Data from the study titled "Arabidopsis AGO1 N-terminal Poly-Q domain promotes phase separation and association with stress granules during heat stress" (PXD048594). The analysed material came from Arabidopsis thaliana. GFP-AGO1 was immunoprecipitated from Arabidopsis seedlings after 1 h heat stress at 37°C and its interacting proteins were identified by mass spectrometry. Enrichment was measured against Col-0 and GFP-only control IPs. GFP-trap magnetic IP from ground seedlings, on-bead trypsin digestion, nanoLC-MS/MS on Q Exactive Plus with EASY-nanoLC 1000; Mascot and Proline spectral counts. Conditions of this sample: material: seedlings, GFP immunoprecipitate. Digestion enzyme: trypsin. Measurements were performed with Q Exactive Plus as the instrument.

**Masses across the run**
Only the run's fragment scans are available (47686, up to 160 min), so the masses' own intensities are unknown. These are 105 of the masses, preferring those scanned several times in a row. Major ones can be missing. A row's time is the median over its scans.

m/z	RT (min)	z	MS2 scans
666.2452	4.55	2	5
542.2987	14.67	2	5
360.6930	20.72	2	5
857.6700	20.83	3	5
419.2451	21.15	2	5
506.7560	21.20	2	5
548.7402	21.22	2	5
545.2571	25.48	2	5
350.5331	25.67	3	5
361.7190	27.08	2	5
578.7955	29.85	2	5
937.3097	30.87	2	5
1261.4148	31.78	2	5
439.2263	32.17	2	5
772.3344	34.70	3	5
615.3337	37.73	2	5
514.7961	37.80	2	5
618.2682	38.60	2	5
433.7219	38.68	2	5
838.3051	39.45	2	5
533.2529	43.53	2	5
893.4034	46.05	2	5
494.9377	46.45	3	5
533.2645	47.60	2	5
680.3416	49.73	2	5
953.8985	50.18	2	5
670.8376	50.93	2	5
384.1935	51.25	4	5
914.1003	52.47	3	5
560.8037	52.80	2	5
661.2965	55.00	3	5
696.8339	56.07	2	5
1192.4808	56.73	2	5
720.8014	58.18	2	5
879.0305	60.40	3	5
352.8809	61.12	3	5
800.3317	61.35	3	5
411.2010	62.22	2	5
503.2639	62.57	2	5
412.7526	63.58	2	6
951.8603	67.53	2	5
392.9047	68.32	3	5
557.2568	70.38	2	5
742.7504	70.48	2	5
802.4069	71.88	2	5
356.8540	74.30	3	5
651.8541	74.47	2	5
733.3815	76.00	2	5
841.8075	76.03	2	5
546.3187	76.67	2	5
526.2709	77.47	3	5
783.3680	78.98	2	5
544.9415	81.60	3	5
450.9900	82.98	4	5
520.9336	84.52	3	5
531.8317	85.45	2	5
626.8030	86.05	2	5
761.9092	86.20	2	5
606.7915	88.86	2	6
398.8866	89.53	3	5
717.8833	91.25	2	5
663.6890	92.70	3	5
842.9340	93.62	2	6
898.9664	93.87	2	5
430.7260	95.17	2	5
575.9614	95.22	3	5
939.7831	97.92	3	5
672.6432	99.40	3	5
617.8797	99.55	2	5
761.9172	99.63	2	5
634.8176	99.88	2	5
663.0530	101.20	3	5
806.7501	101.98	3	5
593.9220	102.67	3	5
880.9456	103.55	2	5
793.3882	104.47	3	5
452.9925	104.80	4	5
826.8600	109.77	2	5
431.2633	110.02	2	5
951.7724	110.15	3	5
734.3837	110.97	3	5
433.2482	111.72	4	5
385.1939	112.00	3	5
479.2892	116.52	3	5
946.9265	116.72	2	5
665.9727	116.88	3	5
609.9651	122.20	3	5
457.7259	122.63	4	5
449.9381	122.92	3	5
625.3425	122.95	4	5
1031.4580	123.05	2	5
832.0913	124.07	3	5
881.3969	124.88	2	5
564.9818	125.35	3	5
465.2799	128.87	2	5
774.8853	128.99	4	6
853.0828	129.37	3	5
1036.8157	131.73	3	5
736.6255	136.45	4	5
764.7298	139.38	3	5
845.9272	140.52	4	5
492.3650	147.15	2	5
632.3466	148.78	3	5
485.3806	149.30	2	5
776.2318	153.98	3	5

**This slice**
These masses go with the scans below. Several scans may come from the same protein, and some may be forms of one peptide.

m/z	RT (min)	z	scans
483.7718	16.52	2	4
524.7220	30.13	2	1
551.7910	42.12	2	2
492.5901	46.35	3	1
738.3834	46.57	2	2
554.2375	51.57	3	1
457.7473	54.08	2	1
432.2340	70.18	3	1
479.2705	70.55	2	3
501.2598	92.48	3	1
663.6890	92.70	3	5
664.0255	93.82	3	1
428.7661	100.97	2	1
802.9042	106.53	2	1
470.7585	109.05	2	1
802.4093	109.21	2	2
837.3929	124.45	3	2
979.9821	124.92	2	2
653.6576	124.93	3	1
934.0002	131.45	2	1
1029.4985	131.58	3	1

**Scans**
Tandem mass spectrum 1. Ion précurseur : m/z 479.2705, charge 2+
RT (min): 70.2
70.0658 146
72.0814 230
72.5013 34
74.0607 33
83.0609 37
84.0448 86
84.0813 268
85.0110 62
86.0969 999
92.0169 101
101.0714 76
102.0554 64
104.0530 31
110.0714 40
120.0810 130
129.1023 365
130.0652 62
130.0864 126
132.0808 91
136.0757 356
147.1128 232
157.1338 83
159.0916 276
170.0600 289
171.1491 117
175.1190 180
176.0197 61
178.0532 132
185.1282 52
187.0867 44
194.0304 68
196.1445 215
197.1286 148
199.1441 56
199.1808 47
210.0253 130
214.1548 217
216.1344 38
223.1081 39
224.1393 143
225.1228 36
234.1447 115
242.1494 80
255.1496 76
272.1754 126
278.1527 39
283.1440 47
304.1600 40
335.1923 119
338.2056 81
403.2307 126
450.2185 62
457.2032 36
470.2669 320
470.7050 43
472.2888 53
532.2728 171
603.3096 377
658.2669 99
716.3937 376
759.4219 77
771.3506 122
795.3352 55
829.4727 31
What it could be:
1) QLLAEVER [0.99]
Labelled peaks: {"y1+ +R": 175.1190, "y2+ +E": 304.1600, "y3+ +V": 403.2307, "y4+ +E": 532.2728, "y5+ +A": 603.3096, "y6+ +L": 716.3937, "y7+ +L": 829.4727, "b2+ +QL": 242.1494, "b2-H2O+": 224.1393, "b2-NH3+": 225.1228, "b3-NH3+": 338.2056, "a1+": 101.0714, "a2+": 214.1548, "parent-H2O++": 470.2669, "internal LA-CO": 157.1338, "internal LA": 185.1282, "immonium V": 72.0814, "immonium E-H2O": 84.0448, "immonium L/I": 86.0969, "immonium E": 102.0554}

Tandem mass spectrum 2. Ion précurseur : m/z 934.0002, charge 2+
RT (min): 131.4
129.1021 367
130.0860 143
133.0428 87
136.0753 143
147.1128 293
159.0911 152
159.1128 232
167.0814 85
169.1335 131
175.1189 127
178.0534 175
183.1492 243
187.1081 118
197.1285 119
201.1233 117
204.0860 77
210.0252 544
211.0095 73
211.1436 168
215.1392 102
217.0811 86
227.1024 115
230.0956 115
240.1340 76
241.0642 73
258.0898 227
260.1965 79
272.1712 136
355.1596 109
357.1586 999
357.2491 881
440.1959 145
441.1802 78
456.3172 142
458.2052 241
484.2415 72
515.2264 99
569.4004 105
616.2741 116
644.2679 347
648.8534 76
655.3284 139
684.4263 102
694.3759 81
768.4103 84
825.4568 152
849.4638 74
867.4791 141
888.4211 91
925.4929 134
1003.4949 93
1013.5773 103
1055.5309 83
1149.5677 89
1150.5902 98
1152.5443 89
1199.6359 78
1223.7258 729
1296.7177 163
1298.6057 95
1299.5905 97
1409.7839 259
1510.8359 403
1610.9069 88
What it could be:
1) C(cam)PVTGEPLTIDDIVPIK [0.99]
Labelled peaks: {"y1+ +K": 147.1128, "y2+ +I": 260.1965, "y3+ +P": 357.2491, "y4+ +V": 456.3172, "y5+ +I": 569.4004, "y6+ +D": 684.4263, "y9+ +TID": 1013.5773, "y11+ +PL": 1223.7258, "y13+ +GE": 1409.7839, "y14+ +T": 1510.8359, "b2+ +C(cam)P": 258.0898, "b3+ +V": 357.1586, "b4+ +T": 458.2052, "b5+ +G": 515.2264, "b6+ +E": 644.2679, "y1-H2O+": 129.1021, "y1-NH3+": 130.0860, "b4-H2O+": 440.1959, "a1+": 133.0428, "a2+": 230.0956, "a6+": 616.2741, "internal PV-CO": 169.1335, "internal PL-CO": 183.1492, "internal PV": 197.1285, "internal VT": 201.1233, "internal PL": 211.1436, "internal LT": 215.1392, "internal EP": 227.1024, "internal PVTGE": 484.2415, "internal PLTIDD": 655.3284}

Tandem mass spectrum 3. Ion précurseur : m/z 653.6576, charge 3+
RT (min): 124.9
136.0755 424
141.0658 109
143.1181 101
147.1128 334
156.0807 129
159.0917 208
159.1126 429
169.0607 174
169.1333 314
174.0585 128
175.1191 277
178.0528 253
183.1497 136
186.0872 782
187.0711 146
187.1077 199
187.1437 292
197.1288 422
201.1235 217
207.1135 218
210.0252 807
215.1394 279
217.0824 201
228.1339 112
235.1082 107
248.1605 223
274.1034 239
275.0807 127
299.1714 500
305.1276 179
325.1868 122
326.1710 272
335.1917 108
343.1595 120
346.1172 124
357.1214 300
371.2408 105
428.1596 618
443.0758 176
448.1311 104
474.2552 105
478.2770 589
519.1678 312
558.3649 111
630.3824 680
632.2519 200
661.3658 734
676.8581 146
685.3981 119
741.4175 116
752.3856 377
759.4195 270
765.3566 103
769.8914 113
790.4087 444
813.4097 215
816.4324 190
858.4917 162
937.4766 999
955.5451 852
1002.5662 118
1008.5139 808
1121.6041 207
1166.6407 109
What it could be:
1) (ac)-MNC(cam)AISGEVPVEPVVSTK [0.99]
Labelled peaks: {"y1+ +K": 147.1128, "y2+ +T": 248.1605, "y3+ +S": 335.1917, "y6+ +PVV": 630.3824, "y7+ +E": 759.4195, "y8+ +V": 858.4917, "y9+ +P": 955.5451, "y9++": 478.2770, "b1+ +(ac)-M": 174.0585, "b3+ +NC(cam)": 448.1311, "b4+ +A": 519.1678, "b5+ +I": 632.2519, "y3-H2O++": 159.0917, "y7-H2O+": 741.4175, "internal SGE": 274.1034, "internal EVP": 326.1710, "internal NC(cam)A": 346.1172}

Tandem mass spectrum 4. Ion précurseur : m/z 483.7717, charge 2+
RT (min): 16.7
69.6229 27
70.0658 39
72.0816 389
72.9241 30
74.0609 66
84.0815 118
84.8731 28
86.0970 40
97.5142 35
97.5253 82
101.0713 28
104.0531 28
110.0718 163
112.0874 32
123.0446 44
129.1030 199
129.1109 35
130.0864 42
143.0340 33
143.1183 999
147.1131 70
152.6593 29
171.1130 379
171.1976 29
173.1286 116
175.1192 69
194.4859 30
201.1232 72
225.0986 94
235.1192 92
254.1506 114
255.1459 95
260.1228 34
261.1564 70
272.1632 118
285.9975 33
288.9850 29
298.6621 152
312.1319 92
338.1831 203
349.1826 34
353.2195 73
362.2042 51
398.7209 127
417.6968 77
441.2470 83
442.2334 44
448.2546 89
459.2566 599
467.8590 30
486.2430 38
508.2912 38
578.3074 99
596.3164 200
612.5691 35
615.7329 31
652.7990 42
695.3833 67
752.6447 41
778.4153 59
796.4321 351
What it could be:
1) AVTVHPTNK [0.99]
Labelled peaks: {"y1+ +K": 147.1131, "y2+ +N": 261.1564, "y3+ +T": 362.2042, "y4+ +P": 459.2566, "y5+ +H": 596.3164, "y5++": 298.6621, "y6+ +V": 695.3833, "y7+ +T": 796.4321, "y7++": 398.7209, "y8++ +V": 448.2546, "b2+ +AV": 171.1130, "b3+ +T": 272.1632, "b5+ +VH": 508.2912, "y1-H2O+": 129.1030, "y1-NH3+": 130.0864, "y4-H2O+": 441.2470, "y4-NH3+": 442.2334, "y5-H2O+": 578.3074, "y7-H2O+": 778.4153, "b3-H2O+": 254.1506, "b4-H2O+": 353.2195, "a2+": 143.1183, "internal VT-CO": 173.1286, "internal VT": 201.1232, "internal HP": 235.1192, "internal TVH": 338.1831, "immonium P": 70.0658, "immonium V": 72.0816, "immonium T": 74.0609, "immonium K-NH3": 84.0815, "immonium H": 110.0718}

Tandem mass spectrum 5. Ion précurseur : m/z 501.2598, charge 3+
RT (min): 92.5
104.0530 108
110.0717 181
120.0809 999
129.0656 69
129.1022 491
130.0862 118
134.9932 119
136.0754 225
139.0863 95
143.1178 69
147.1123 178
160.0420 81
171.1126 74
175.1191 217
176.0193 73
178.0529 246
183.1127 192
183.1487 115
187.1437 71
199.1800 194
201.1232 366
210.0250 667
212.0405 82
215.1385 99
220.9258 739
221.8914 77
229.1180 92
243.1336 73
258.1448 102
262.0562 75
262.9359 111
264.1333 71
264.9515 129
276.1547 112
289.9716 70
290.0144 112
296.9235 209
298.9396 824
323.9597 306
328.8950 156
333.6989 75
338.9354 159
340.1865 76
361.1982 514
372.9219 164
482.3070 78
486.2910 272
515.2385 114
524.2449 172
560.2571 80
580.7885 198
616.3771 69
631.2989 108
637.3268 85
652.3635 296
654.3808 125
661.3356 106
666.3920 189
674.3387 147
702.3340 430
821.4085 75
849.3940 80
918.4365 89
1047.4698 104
What it could be:
1) EVLLEEQGKDWR [0.99]
Labelled peaks: {"y1+ +R": 175.1191, "y2+ +W": 361.1982, "y5+ +GKD": 661.3356, "y7+ +EQ": 918.4365, "y8+ +E": 1047.4698, "y8++": 524.2449, "y9++ +L": 580.7885, "y10++ +L": 637.3268, "b2+ +EV": 229.1180, "y8-H2O++": 515.2385, "a2+": 201.1232}

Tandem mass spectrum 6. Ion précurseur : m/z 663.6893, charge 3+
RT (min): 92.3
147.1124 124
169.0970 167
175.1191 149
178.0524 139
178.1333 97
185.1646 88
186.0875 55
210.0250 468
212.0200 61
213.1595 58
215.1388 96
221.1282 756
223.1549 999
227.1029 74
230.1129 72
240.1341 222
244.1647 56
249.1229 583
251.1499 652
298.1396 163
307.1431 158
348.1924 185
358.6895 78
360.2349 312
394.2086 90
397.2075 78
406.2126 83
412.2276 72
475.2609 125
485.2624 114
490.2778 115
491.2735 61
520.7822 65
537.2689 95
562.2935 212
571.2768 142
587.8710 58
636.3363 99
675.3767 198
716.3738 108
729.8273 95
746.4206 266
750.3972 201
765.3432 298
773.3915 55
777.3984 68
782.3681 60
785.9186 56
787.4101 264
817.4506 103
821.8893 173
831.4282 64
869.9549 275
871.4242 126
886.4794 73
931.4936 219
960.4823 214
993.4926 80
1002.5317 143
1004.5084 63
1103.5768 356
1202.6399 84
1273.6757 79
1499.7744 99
What it could be:
1) HIPAAPEAVTANAALSN(deam)GKR [0.99]
Labelled peaks: {"y1+ +R": 175.1191, "y3+ +GK": 360.2349, "y4+ +N(deam)": 475.2609, "y5+ +S": 562.2935, "y6+ +L": 675.3767, "y7+ +A": 746.4206, "y8+ +A": 817.4506, "y9+ +N": 931.4936, "y10+ +A": 1002.5317, "y11+ +T": 1103.5768, "y12+ +V": 1202.6399, "y13+ +A": 1273.6757, "y15+ +PE": 1499.7744, "y15++": 750.3972, "y16++ +A": 785.9186, "y18++ +PA": 869.9549, "b2+ +HI": 251.1499, "b5+ +PAA": 490.2778, "b7+ +PE": 716.3738, "b7++": 358.6895, "b8+ +A": 787.4101, "b8++": 394.2086, "b9+ +V": 886.4794, "y16-NH3++": 777.3984, "b10-H2O++": 485.2624, "b11-H2O++": 520.7822, "a2+": 223.1549, "internal PA": 169.0970, "internal AN": 186.0875, "internal PE": 227.1029, "internal PAA": 240.1341, "internal APE": 298.1396, "internal PEAV": 397.2075, "internal PAAPEA": 537.2689}

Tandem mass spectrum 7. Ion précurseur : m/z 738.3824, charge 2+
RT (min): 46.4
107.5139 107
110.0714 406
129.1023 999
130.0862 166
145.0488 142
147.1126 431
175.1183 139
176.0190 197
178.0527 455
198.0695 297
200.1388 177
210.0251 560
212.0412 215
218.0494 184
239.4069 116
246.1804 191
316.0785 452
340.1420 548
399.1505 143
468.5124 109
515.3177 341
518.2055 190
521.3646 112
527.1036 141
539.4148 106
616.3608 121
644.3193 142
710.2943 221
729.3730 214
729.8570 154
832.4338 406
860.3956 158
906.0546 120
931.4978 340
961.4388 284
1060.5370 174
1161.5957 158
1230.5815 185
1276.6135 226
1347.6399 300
What it could be:
1) KADTEVSETPTAVK [0.99]
Labelled peaks: {"y1+ +K": 147.1126, "y2+ +V": 246.1804, "y5+ +PTA": 515.3177, "y6+ +T": 616.3608, "y8+ +SE": 832.4338, "y9+ +V": 931.4978, "y10+ +E": 1060.5370, "y11+ +T": 1161.5957, "y12+ +D": 1276.6135, "y13+ +A": 1347.6399, "b2+ +KA": 200.1388, "b6+": 644.3193, "b8+ +SE": 860.3956, "b9+ +T": 961.4388, "b12+ +PTA": 1230.5815, "y1-H2O+": 129.1023, "y1-NH3+": 130.0862, "parent-H2O++": 729.3730, "parent-NH3++": 729.8570}

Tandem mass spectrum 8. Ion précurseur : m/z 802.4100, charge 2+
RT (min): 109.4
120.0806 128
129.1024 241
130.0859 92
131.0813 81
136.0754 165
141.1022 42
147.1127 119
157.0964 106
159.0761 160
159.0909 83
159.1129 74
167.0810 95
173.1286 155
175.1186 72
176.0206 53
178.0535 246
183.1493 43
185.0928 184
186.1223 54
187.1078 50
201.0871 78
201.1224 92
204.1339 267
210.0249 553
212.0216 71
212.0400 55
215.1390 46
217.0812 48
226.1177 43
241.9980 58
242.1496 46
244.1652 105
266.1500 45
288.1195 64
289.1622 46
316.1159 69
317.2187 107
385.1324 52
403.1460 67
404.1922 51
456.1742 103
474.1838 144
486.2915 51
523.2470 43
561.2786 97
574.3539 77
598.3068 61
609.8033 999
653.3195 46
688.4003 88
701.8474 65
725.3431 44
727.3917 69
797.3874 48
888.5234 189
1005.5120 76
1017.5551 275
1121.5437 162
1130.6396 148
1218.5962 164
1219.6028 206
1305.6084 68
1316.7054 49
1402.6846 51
What it could be:
1) SAEDAIESLNGTVIGK [0.99]
Labelled peaks: {"y1+ +K": 147.1127, "y2+ +G": 204.1339, "y3+ +I": 317.2187, "y6+ +GTV": 574.3539, "y7+ +N": 688.4003, "y9+ +SL": 888.5234, "y10+ +E": 1017.5551, "y11+ +I": 1130.6396, "y13+ +DA": 1316.7054, "b2+ +SA": 159.0761, "b3+ +E": 288.1195, "b4+ +D": 403.1460, "b5+ +A": 474.1838, "y1-H2O+": 129.1024, "y1-NH3+": 130.0859, "y2-H2O+": 186.1223, "y2-NH3+": 187.1078, "b4-H2O+": 385.1324, "b5-H2O+": 456.1742, "a2+": 131.0813, "internal AED": 316.1159}

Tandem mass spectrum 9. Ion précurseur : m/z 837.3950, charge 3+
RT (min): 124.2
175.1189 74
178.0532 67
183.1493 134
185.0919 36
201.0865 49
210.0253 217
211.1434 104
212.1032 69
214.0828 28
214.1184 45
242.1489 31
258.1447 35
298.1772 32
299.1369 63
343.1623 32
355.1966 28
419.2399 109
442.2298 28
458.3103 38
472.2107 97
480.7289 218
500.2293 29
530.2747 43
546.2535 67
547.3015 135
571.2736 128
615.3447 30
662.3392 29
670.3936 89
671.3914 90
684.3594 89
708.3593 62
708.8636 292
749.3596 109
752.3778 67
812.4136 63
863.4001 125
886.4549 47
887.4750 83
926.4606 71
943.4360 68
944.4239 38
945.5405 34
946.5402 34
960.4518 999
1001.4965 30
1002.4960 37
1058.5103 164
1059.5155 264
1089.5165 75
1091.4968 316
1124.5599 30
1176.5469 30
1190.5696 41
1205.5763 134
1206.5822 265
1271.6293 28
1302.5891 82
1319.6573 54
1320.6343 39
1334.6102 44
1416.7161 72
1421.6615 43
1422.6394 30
What it could be:
1) AAAEEVLQNYSGSVMPNSDQPFR [0.99]
Labelled peaks: {"y1+ +R": 175.1189, "y3+ +PF": 419.2399, "y4+ +Q": 547.3015, "y6+ +SD": 749.3596, "y7+ +N": 863.4001, "y8+ +P": 960.4518, "y8++": 480.7289, "y9+ +M": 1091.4968, "y9++": 546.2535, "y10+ +V": 1190.5696, "y12+ +GS": 1334.6102, "y13+ +S": 1421.6615, "b3+ +AAA": 214.1184, "b4+ +E": 343.1623, "b5+ +E": 472.2107, "b6+ +V": 571.2736, "b7+ +L": 684.3594, "b8+ +Q": 812.4136, "b9+ +N": 926.4606, "b10+ +Y": 1089.5165, "b11+ +S": 1176.5469, "y4-NH3+": 530.2747, "y8-NH3+": 943.4360, "b13-H2O+": 1302.5891, "internal AE": 201.0865, "internal PN": 212.1032, "internal LQ": 242.1489, "internal PNS": 299.1369}
Apparently also in the isolation window: GISPLFGDSEPDLAVR, charge 2, m/z 836.94; its peaks: b3+ 258.1447, b4+ 355.1966, y4+ 458.3103, y6+ 670.3936, y9+ 1001.4965, y10+ 1058.5103, y11+ 1205.5763

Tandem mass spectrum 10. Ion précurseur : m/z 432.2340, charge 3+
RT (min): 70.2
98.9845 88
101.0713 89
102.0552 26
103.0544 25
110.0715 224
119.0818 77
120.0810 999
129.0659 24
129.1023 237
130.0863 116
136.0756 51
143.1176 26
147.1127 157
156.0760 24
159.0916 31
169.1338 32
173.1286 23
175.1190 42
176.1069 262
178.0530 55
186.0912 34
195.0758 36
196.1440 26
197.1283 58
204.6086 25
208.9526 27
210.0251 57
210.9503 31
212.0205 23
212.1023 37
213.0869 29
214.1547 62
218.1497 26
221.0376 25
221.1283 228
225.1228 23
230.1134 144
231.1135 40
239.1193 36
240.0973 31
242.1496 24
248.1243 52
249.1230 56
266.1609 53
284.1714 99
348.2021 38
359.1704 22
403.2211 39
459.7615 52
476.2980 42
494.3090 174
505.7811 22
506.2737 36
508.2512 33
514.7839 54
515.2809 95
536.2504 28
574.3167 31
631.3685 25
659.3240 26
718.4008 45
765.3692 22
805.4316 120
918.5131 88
What it could be:
1) FTQLSSHPLHK [0.99]
Labelled peaks: {"y1+ +K": 147.1127, "y2+ +H": 284.1714, "y4+ +PL": 494.3090, "y5+ +H": 631.3685, "y6+ +S": 718.4008, "y7+ +S": 805.4316, "y7++": 403.2211, "y8+ +L": 918.5131, "y8++": 459.7615, "y10++ +TQ": 574.3167, "b2+ +FT": 249.1230, "y1-H2O+": 129.1023, "y1-NH3+": 130.0863, "y2-H2O+": 266.1609, "y4-H2O+": 476.2980, "y9-H2O++": 514.7839, "y9-NH3++": 515.2809, "b2-H2O+": 231.1135, "b3-H2O+": 359.1704, "a2+": 221.1283, "internal TQ-H2O": 212.1023, "internal QL-CO": 214.1547, "internal TQ": 230.1134, "internal QL": 242.1496, "internal HPL": 348.2021, "immonium Q": 101.0713, "immonium H": 110.0715, "immonium F": 120.0810}

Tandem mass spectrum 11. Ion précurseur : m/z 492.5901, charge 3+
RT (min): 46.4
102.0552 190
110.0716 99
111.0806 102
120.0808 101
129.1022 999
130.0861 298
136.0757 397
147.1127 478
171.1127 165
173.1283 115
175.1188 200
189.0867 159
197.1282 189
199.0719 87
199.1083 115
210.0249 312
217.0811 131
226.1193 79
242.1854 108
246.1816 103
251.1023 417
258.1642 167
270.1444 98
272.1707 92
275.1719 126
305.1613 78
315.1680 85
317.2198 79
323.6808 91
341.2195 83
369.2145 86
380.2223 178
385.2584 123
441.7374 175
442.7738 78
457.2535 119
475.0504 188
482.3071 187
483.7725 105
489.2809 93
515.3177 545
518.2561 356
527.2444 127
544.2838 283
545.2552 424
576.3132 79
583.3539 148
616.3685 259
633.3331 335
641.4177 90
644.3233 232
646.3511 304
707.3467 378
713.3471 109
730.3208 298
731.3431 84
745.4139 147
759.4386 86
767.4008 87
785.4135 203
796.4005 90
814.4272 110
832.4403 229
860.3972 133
Same neutral mass as scan 7, in a different charge state and at about the same time. The peaks in common include that scan's b6+, b8+, y1+, y2+, y5+, y6+ and y8+.
What it could be:
1) KADTEVSETPTAVK [0.99]
Labelled peaks: {"y1+ +K": 147.1127, "y2+ +V": 246.1816, "y3+ +A": 317.2198, "y5+ +PT": 515.3177, "y5++": 258.1642, "y6+ +T": 616.3685, "y7+ +E": 745.4139, "y8+ +S": 832.4403, "b3+ +KAD": 315.1680, "b5+ +TE": 545.2552, "b6+ +V": 644.3233, "b8+ +SE": 860.3972, "y1-H2O+": 129.1022, "y1-NH3+": 130.0861, "y8-H2O+": 814.4272, "y9-H2O++": 457.2535, "b5-H2O+": 527.2444, "b7-H2O+": 713.3471, "internal PTA": 270.1444, "internal PTAV": 369.2145, "immonium E": 102.0552}

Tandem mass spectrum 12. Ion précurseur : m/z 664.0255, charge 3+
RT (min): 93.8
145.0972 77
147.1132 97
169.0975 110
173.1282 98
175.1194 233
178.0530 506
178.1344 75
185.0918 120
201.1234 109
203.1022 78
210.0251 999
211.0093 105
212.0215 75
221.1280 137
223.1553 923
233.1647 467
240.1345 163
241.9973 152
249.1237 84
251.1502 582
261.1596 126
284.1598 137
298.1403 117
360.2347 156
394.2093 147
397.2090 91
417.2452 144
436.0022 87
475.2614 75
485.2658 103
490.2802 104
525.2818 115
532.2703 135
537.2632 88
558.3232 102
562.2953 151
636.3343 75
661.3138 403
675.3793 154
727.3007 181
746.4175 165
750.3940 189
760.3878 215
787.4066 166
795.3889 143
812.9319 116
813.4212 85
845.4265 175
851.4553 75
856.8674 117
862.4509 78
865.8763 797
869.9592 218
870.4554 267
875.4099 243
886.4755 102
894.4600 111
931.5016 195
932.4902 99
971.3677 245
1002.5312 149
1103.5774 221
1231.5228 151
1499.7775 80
What it could be:
1) HIPAAPEAVTANAALSN(deam)GKR at M+1 [0.40]
2) something unlisted [0.60]
Labelled peaks: {"y1+ +R": 175.1194, "y3+ +GK": 360.2347, "y4+ +N(deam)": 475.2614, "y5+ +S": 562.2953, "y6+ +L": 675.3793, "y7+ +A": 746.4175, "y9+ +NA": 931.5016, "y10+ +A": 1002.5312, "y11+ +T": 1103.5774, "y15+": 1499.7775, "y15++": 750.3940, "y18++ +PAA": 869.9592, "b2+ +HI": 251.1502, "b5+ +PAA": 490.2802, "b8+ +PEA": 787.4066, "b8++": 394.2093, "b9+ +V": 886.4755, "b10-H2O++": 485.2658, "a2+": 223.1553, "internal PAA": 240.1345, "internal APE": 298.1403, "internal PEAV": 397.2090, "internal PAAPEA": 537.2632, "y18++ isotope": 870.4554}

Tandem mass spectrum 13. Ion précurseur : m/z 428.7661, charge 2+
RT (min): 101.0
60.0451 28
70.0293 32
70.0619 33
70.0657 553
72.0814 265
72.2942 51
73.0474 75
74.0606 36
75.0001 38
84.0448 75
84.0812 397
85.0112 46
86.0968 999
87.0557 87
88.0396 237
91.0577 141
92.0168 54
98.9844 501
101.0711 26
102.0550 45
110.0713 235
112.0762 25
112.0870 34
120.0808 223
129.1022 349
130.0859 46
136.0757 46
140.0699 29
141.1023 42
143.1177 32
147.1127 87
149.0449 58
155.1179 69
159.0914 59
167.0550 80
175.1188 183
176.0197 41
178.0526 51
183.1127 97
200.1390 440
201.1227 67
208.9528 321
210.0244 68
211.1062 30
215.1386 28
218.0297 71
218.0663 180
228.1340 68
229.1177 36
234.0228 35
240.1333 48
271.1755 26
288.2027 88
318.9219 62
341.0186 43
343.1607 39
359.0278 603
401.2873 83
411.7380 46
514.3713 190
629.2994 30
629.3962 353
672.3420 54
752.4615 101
What it could be:
1) NLDLLIR [0.95]
Labelled peaks: {"y1+ +R": 175.1188, "y2+ +I": 288.2027, "y3+ +L": 401.2873, "y4+ +L": 514.3713, "y5+ +D": 629.3962, "b2+ +NL": 228.1340, "b3+ +D": 343.1607, "y2-NH3+": 271.1755, "b2-NH3+": 211.1062, "a1+": 87.0557, "a2+": 200.1390, "immonium L/I": 86.0968, "immonium D": 88.0396, "immonium R-NH3": 112.0870}

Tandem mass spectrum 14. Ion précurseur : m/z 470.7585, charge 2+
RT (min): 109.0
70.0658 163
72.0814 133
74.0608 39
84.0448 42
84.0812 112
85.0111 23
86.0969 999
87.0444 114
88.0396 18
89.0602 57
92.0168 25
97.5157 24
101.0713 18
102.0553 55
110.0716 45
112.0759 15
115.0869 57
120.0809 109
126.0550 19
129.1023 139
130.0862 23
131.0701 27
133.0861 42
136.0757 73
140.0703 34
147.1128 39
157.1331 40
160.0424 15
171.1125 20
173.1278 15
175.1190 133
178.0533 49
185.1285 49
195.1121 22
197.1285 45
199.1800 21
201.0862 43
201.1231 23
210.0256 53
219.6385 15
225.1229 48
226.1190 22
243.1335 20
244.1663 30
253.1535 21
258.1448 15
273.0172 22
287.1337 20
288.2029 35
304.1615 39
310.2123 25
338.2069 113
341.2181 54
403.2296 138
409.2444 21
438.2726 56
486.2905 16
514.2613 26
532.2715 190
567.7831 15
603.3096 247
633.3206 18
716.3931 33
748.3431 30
Relative to scan 1, this peptide measures about 17.02 Da lighter. The peaks in common include that scan's y1+, y2+, y3+, y4+, y5+ and y6+. Shifted by that mass: that scan's b2+ to 225.1229.
What it could be:
1) (pyro)-QLLAEVER [0.99]
Labelled peaks: {"y1+ +R": 175.1190, "y2+ +E": 304.1615, "y3+ +V": 403.2296, "y4+ +E": 532.2715, "y5+ +A": 603.3096, "y6+ +L": 716.3931, "b2+ +(pyro)-QL": 225.1229, "b3+ +L": 338.2069, "b4+ +A": 409.2444, "y2-NH3+": 287.1337, "y4-H2O+": 514.2613, "a1+": 84.0448, "a2+": 197.1285, "a3+": 310.2123, "internal LA-CO": 157.1331, "internal LA": 185.1285, "internal AE": 201.0862, "immonium V": 72.0814, "immonium L/I": 86.0969, "immonium Q": 101.0713, "immonium E": 102.0553}

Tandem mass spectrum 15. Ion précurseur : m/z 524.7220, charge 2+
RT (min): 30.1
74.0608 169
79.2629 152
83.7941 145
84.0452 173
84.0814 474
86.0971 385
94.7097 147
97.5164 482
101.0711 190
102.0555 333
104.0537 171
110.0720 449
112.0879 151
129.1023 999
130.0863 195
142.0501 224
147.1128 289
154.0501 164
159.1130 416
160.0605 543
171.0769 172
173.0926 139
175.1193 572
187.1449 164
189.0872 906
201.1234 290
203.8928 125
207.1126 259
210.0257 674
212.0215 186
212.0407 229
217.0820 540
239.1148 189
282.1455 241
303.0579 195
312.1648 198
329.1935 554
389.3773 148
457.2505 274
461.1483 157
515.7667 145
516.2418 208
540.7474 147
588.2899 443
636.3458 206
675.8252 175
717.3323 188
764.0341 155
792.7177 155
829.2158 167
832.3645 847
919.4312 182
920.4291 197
What it could be:
1) SEDEMQPGR [0.99]
Labelled peaks: {"y1+ +R": 175.1193, "y3+ +PG": 329.1935, "y4+ +Q": 457.2505, "y5+ +M": 588.2899, "y6+ +E": 717.3323, "y7+ +D": 832.3645, "b2+ +SE": 217.0820, "b4+ +DE": 461.1483, "y3-NH3+": 312.1648, "a2+": 189.0872, "immonium E-H2O": 84.0452, "immonium Q": 101.0711, "immonium E": 102.0555, "immonium M": 104.0537, "immonium R-NH3": 112.0879}

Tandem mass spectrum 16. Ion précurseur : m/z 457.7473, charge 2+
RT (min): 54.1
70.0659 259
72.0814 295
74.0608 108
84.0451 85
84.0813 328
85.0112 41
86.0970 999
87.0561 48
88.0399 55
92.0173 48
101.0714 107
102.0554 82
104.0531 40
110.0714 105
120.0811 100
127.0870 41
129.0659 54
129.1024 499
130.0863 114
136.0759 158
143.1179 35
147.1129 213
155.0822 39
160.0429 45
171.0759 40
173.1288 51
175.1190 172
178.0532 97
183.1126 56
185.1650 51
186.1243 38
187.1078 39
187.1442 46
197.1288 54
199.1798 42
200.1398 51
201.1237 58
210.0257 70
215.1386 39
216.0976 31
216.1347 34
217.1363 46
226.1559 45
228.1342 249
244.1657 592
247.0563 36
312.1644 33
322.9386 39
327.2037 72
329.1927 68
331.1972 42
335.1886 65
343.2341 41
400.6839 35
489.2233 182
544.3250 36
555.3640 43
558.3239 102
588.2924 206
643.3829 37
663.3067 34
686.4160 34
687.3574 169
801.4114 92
What it could be:
1) INVVC(cam)PGR [0.99]
Labelled peaks: {"y1+ +R": 175.1190, "y3+ +PG": 329.1927, "y4+ +C(cam)": 489.2233, "y5+ +V": 588.2924, "y6+ +V": 687.3574, "y7+ +N": 801.4114, "b2+ +IN": 228.1342, "b3+ +V": 327.2037, "y3-NH3+": 312.1644, "a2+": 200.1398, "immonium P": 70.0659, "immonium V": 72.0814, "immonium L/I": 86.0970, "immonium N": 87.0561}

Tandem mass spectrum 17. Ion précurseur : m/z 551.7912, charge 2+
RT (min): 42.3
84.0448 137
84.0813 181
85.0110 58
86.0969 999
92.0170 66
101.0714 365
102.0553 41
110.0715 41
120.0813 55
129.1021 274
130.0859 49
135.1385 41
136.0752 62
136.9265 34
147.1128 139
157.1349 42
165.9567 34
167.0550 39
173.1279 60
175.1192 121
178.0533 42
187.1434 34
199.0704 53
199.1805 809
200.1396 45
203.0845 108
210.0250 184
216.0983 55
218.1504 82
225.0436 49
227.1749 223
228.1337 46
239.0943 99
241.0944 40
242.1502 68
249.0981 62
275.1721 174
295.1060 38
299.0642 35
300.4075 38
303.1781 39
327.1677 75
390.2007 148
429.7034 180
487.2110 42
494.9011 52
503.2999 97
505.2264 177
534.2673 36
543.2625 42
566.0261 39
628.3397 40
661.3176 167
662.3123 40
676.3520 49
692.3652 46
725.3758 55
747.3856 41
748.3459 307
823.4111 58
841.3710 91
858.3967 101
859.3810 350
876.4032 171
What it could be:
1) LIQSGVDDGAK [0.99]
Labelled peaks: {"y1+ +K": 147.1128, "y2+ +A": 218.1504, "y3+ +G": 275.1721, "y4+ +D": 390.2007, "y5+ +D": 505.2264, "y7+ +GV": 661.3176, "y8+ +S": 748.3459, "y9+ +Q": 876.4032, "b2+ +LI": 227.1749, "y1-H2O+": 129.1021, "y1-NH3+": 130.0859, "y2-H2O+": 200.1396, "y5-H2O+": 487.2110, "y9-H2O+": 858.3967, "y9-NH3+": 859.3810, "y9-H2O++": 429.7034, "a2+": 199.1805, "internal QS": 216.0983, "internal IQ": 242.1502, "immonium Q-NH3": 84.0448, "immonium K-NH3": 84.0813, "immonium L/I": 86.0969, "immonium Q": 101.0714}

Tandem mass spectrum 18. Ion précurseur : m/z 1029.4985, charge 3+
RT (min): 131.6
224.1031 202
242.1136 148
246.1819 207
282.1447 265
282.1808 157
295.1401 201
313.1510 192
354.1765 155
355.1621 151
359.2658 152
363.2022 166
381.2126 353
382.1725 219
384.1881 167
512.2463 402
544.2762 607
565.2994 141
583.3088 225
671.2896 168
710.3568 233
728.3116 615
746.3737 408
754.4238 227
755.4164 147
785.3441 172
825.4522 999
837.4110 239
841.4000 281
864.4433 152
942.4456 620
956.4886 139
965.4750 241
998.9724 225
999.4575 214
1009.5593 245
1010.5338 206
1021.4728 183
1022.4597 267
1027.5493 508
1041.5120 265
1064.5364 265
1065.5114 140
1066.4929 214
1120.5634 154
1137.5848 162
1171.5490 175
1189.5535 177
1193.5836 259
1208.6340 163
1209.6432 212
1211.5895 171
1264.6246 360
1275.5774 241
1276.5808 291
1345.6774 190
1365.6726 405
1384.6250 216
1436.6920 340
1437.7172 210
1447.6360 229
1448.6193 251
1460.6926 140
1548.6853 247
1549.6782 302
What it could be: unknown

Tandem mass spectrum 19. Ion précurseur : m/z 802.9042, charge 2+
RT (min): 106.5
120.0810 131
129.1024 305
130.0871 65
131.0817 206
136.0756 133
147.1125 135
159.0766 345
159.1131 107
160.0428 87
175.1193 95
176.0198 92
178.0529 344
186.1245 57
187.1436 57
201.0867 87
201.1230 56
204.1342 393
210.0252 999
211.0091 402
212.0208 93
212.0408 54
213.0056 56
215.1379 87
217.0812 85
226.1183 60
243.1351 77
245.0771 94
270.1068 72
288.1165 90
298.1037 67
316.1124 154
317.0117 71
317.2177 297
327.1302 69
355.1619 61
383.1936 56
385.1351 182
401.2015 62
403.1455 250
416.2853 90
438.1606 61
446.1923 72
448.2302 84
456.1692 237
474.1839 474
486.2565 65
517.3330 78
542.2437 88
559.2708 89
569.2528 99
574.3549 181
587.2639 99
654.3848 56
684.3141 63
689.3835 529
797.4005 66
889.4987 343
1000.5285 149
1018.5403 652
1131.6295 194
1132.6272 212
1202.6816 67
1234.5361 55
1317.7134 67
Against scan 8, the neutral mass is about 0.99 Da heavier. Recurring here: scan 8's b2+, b3+, b4+, b5+, y1+, y2+, y3+ and y6+. Moved by the same mass: that scan's y7+ to 689.3835, y9+ to 889.4987, y10+ to 1018.5403, y11+ to 1131.6295.
What it could be:
1) SAEDAIESLN(deam)GTVIGK [0.99]
Labelled peaks: {"y1+ +K": 147.1125, "y2+ +G": 204.1342, "y3+ +I": 317.2177, "y4+ +V": 416.2853, "y5+ +T": 517.3330, "y6+ +G": 574.3549, "y7+ +N(deam)": 689.3835, "y9+ +SL": 889.4987, "y10+ +E": 1018.5403, "y11+ +I": 1131.6295, "b2+ +SA": 159.0766, "b3+ +E": 288.1165, "b4+ +D": 403.1455, "b5+ +A": 474.1839, "b6+ +I": 587.2639, "y1-H2O+": 129.1024, "y1-NH3+": 130.0871, "y2-H2O+": 186.1245, "y10-H2O+": 1000.5285, "b3-H2O+": 270.1068, "b4-H2O+": 385.1351, "b5-H2O+": 456.1692, "b6-H2O+": 569.2528, "a2+": 131.0817, "a6+": 559.2708, "internal AE": 201.0867, "internal SL": 201.1230, "internal IE-CO": 215.1379, "internal ES": 217.0812, "internal IE": 243.1351, "internal ED": 245.0771, "internal AED-H2O": 298.1037, "internal AED": 316.1124, "internal AIES": 401.2015, "y11+ isotope": 1132.6272}

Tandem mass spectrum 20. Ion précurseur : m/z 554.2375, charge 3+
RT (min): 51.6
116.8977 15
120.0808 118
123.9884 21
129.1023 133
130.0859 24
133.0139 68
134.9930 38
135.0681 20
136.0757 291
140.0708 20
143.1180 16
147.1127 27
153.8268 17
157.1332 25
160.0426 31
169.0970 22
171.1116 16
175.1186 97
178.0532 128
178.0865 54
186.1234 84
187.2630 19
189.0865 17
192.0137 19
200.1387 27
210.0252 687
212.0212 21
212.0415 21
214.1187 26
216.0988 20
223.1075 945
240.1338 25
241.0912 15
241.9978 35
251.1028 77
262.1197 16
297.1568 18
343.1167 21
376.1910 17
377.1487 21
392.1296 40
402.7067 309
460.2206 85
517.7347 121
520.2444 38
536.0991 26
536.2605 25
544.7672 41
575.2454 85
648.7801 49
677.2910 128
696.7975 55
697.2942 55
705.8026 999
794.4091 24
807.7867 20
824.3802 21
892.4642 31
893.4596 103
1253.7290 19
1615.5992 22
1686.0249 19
What it could be:
1) SYGGFDDDQRGSNSR [0.99]
Labelled peaks: {"y1+ +R": 175.1186, "y3+ +NS": 376.1910, "y5+ +GS": 520.2444, "y7++ +QR": 402.7067, "y8++ +D": 460.2206, "y9++ +D": 517.7347, "y10++ +D": 575.2454, "y11++ +F": 648.7801, "y12++ +G": 677.2910, "y13++ +G": 705.8026, "b2+ +SY": 251.1028, "y13-H2O++": 696.7975, "y13-NH3++": 697.2942, "a2+": 223.1075, "internal GGF": 262.1197, "immonium F": 120.0808, "immonium Y": 136.0757}

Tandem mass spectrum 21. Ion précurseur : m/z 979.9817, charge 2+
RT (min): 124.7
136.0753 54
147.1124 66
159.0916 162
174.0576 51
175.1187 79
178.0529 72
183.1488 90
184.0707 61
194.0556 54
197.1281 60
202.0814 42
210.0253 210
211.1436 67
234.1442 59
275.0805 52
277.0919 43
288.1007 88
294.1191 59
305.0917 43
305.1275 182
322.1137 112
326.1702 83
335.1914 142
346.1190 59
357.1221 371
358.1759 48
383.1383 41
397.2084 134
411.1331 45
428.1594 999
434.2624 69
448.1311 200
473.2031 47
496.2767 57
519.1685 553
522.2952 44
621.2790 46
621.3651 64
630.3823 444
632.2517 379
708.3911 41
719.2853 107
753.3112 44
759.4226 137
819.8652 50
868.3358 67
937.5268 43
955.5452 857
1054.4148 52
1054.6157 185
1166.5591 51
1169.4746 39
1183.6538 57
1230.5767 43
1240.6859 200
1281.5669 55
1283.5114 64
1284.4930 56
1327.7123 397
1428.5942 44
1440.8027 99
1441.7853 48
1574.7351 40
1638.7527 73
Same neutral mass as scan 3, at another charge and at about the same time. Recurring here: that scan's b3+, b4+, b5+, y1+, y3+, y6+, y7+ and y9+.
What it could be:
1) (ac)-MNC(cam)AISGEVPVEPVVSTK [0.99]
Labelled peaks: {"y1+ +K": 147.1124, "y3+ +ST": 335.1914, "y4+ +V": 434.2624, "y6+ +PV": 630.3823, "y7+ +E": 759.4226, "y9+ +PV": 955.5452, "y10+ +V": 1054.6157, "y11+ +E": 1183.6538, "y12+ +G": 1240.6859, "y13+ +S": 1327.7123, "y14+ +I": 1440.8027, "b1+ +(ac)-M": 174.0576, "b2+ +N": 288.1007, "b3+ +C(cam)": 448.1311, "b4+ +A": 519.1685, "b5+ +I": 632.2517, "b6+ +S": 719.2853, "y9-H2O+": 937.5268, "internal VP": 197.1281, "internal NC(cam)": 275.0805, "internal EVP": 326.1702, "internal NC(cam)A": 346.1190, "internal PVEPV": 522.2952}

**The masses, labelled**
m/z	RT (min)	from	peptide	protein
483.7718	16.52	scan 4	AVTVHPTNK	PRP19B
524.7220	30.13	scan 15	SEDEMQPGR	EIF4B2
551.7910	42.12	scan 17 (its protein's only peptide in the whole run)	LIQSGVDDGAK	ALDH6B2 (rests on one peptide)
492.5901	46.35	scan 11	KADTEVSETPTAVK	EIF4B2
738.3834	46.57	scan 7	KADTEVSETPTAVK	EIF4B2
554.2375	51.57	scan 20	SYGGFDDDQRGSNSR	EIF4B2
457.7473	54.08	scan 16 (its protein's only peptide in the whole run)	INVVC(cam)PGR	MTN1 (rests on one peptide)
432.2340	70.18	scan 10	FTQLSSHPLHK	PRP19B (or a close relative)
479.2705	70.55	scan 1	QLLAEVER	PRP19B
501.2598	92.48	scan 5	EVLLEEQGKDWR	EIF4B2 (or a close relative)
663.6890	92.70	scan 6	HIPAAPEAVTANAALSN(deam)GKR	PRP19B
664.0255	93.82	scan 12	HIPAAPEAVTANAALSN(deam)GKR at M+1 (only a guess)	PRP19B, if the peptide is right
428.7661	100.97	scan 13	NLDLLIR	EIF4B2 (or a close relative)
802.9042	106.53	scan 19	SAEDAIESLN(deam)GTVIGK	RBP47B
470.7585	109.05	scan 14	(pyro)-QLLAEVER	PRP19B
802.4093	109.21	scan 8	SAEDAIESLNGTVIGK	RBP47B
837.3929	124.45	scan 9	AAAEEVLQNYSGSVMPNSDQPFR	RBP47B
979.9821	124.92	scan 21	(ac)-MNC(cam)AISGEVPVEPVVSTK	PRP19B
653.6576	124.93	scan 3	(ac)-MNC(cam)AISGEVPVEPVVSTK	PRP19B
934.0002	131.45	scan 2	C(cam)PVTGEPLTIDDIVPIK	PRP19B
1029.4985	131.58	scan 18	unknown	-

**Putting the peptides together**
- Scans 1, 2, 3, 4, 6, 10, 14 and 21: 6 peptides of Pre-mRNA-processing factor 19 homolog 2 (PRP19B, O22785). These scans cover residues 1-18, 38-54, 127-154, 209-219 and 314-322 of its 525 residues. 1 of the peptides could also come from a close relative. Scan 12 may belong here too.
- Scans 5, 7, 11, 13, 15 and 20: 5 peptides of Eukaryotic translation initiation factor 4B2 (EIF4B2, Q9SAD7). These scans cover residues 88-96, 136-150, 275-288, 373-384 and 451-457 of its 549 residues. 2 of the peptides could also come from a close relative.
- Scans 8, 9 and 19: 2 peptides of Polyadenylate-binding protein RBP47B (RBP47B, Q0WW84). These scans cover residues 160-182 and 368-383 of its 435 residues.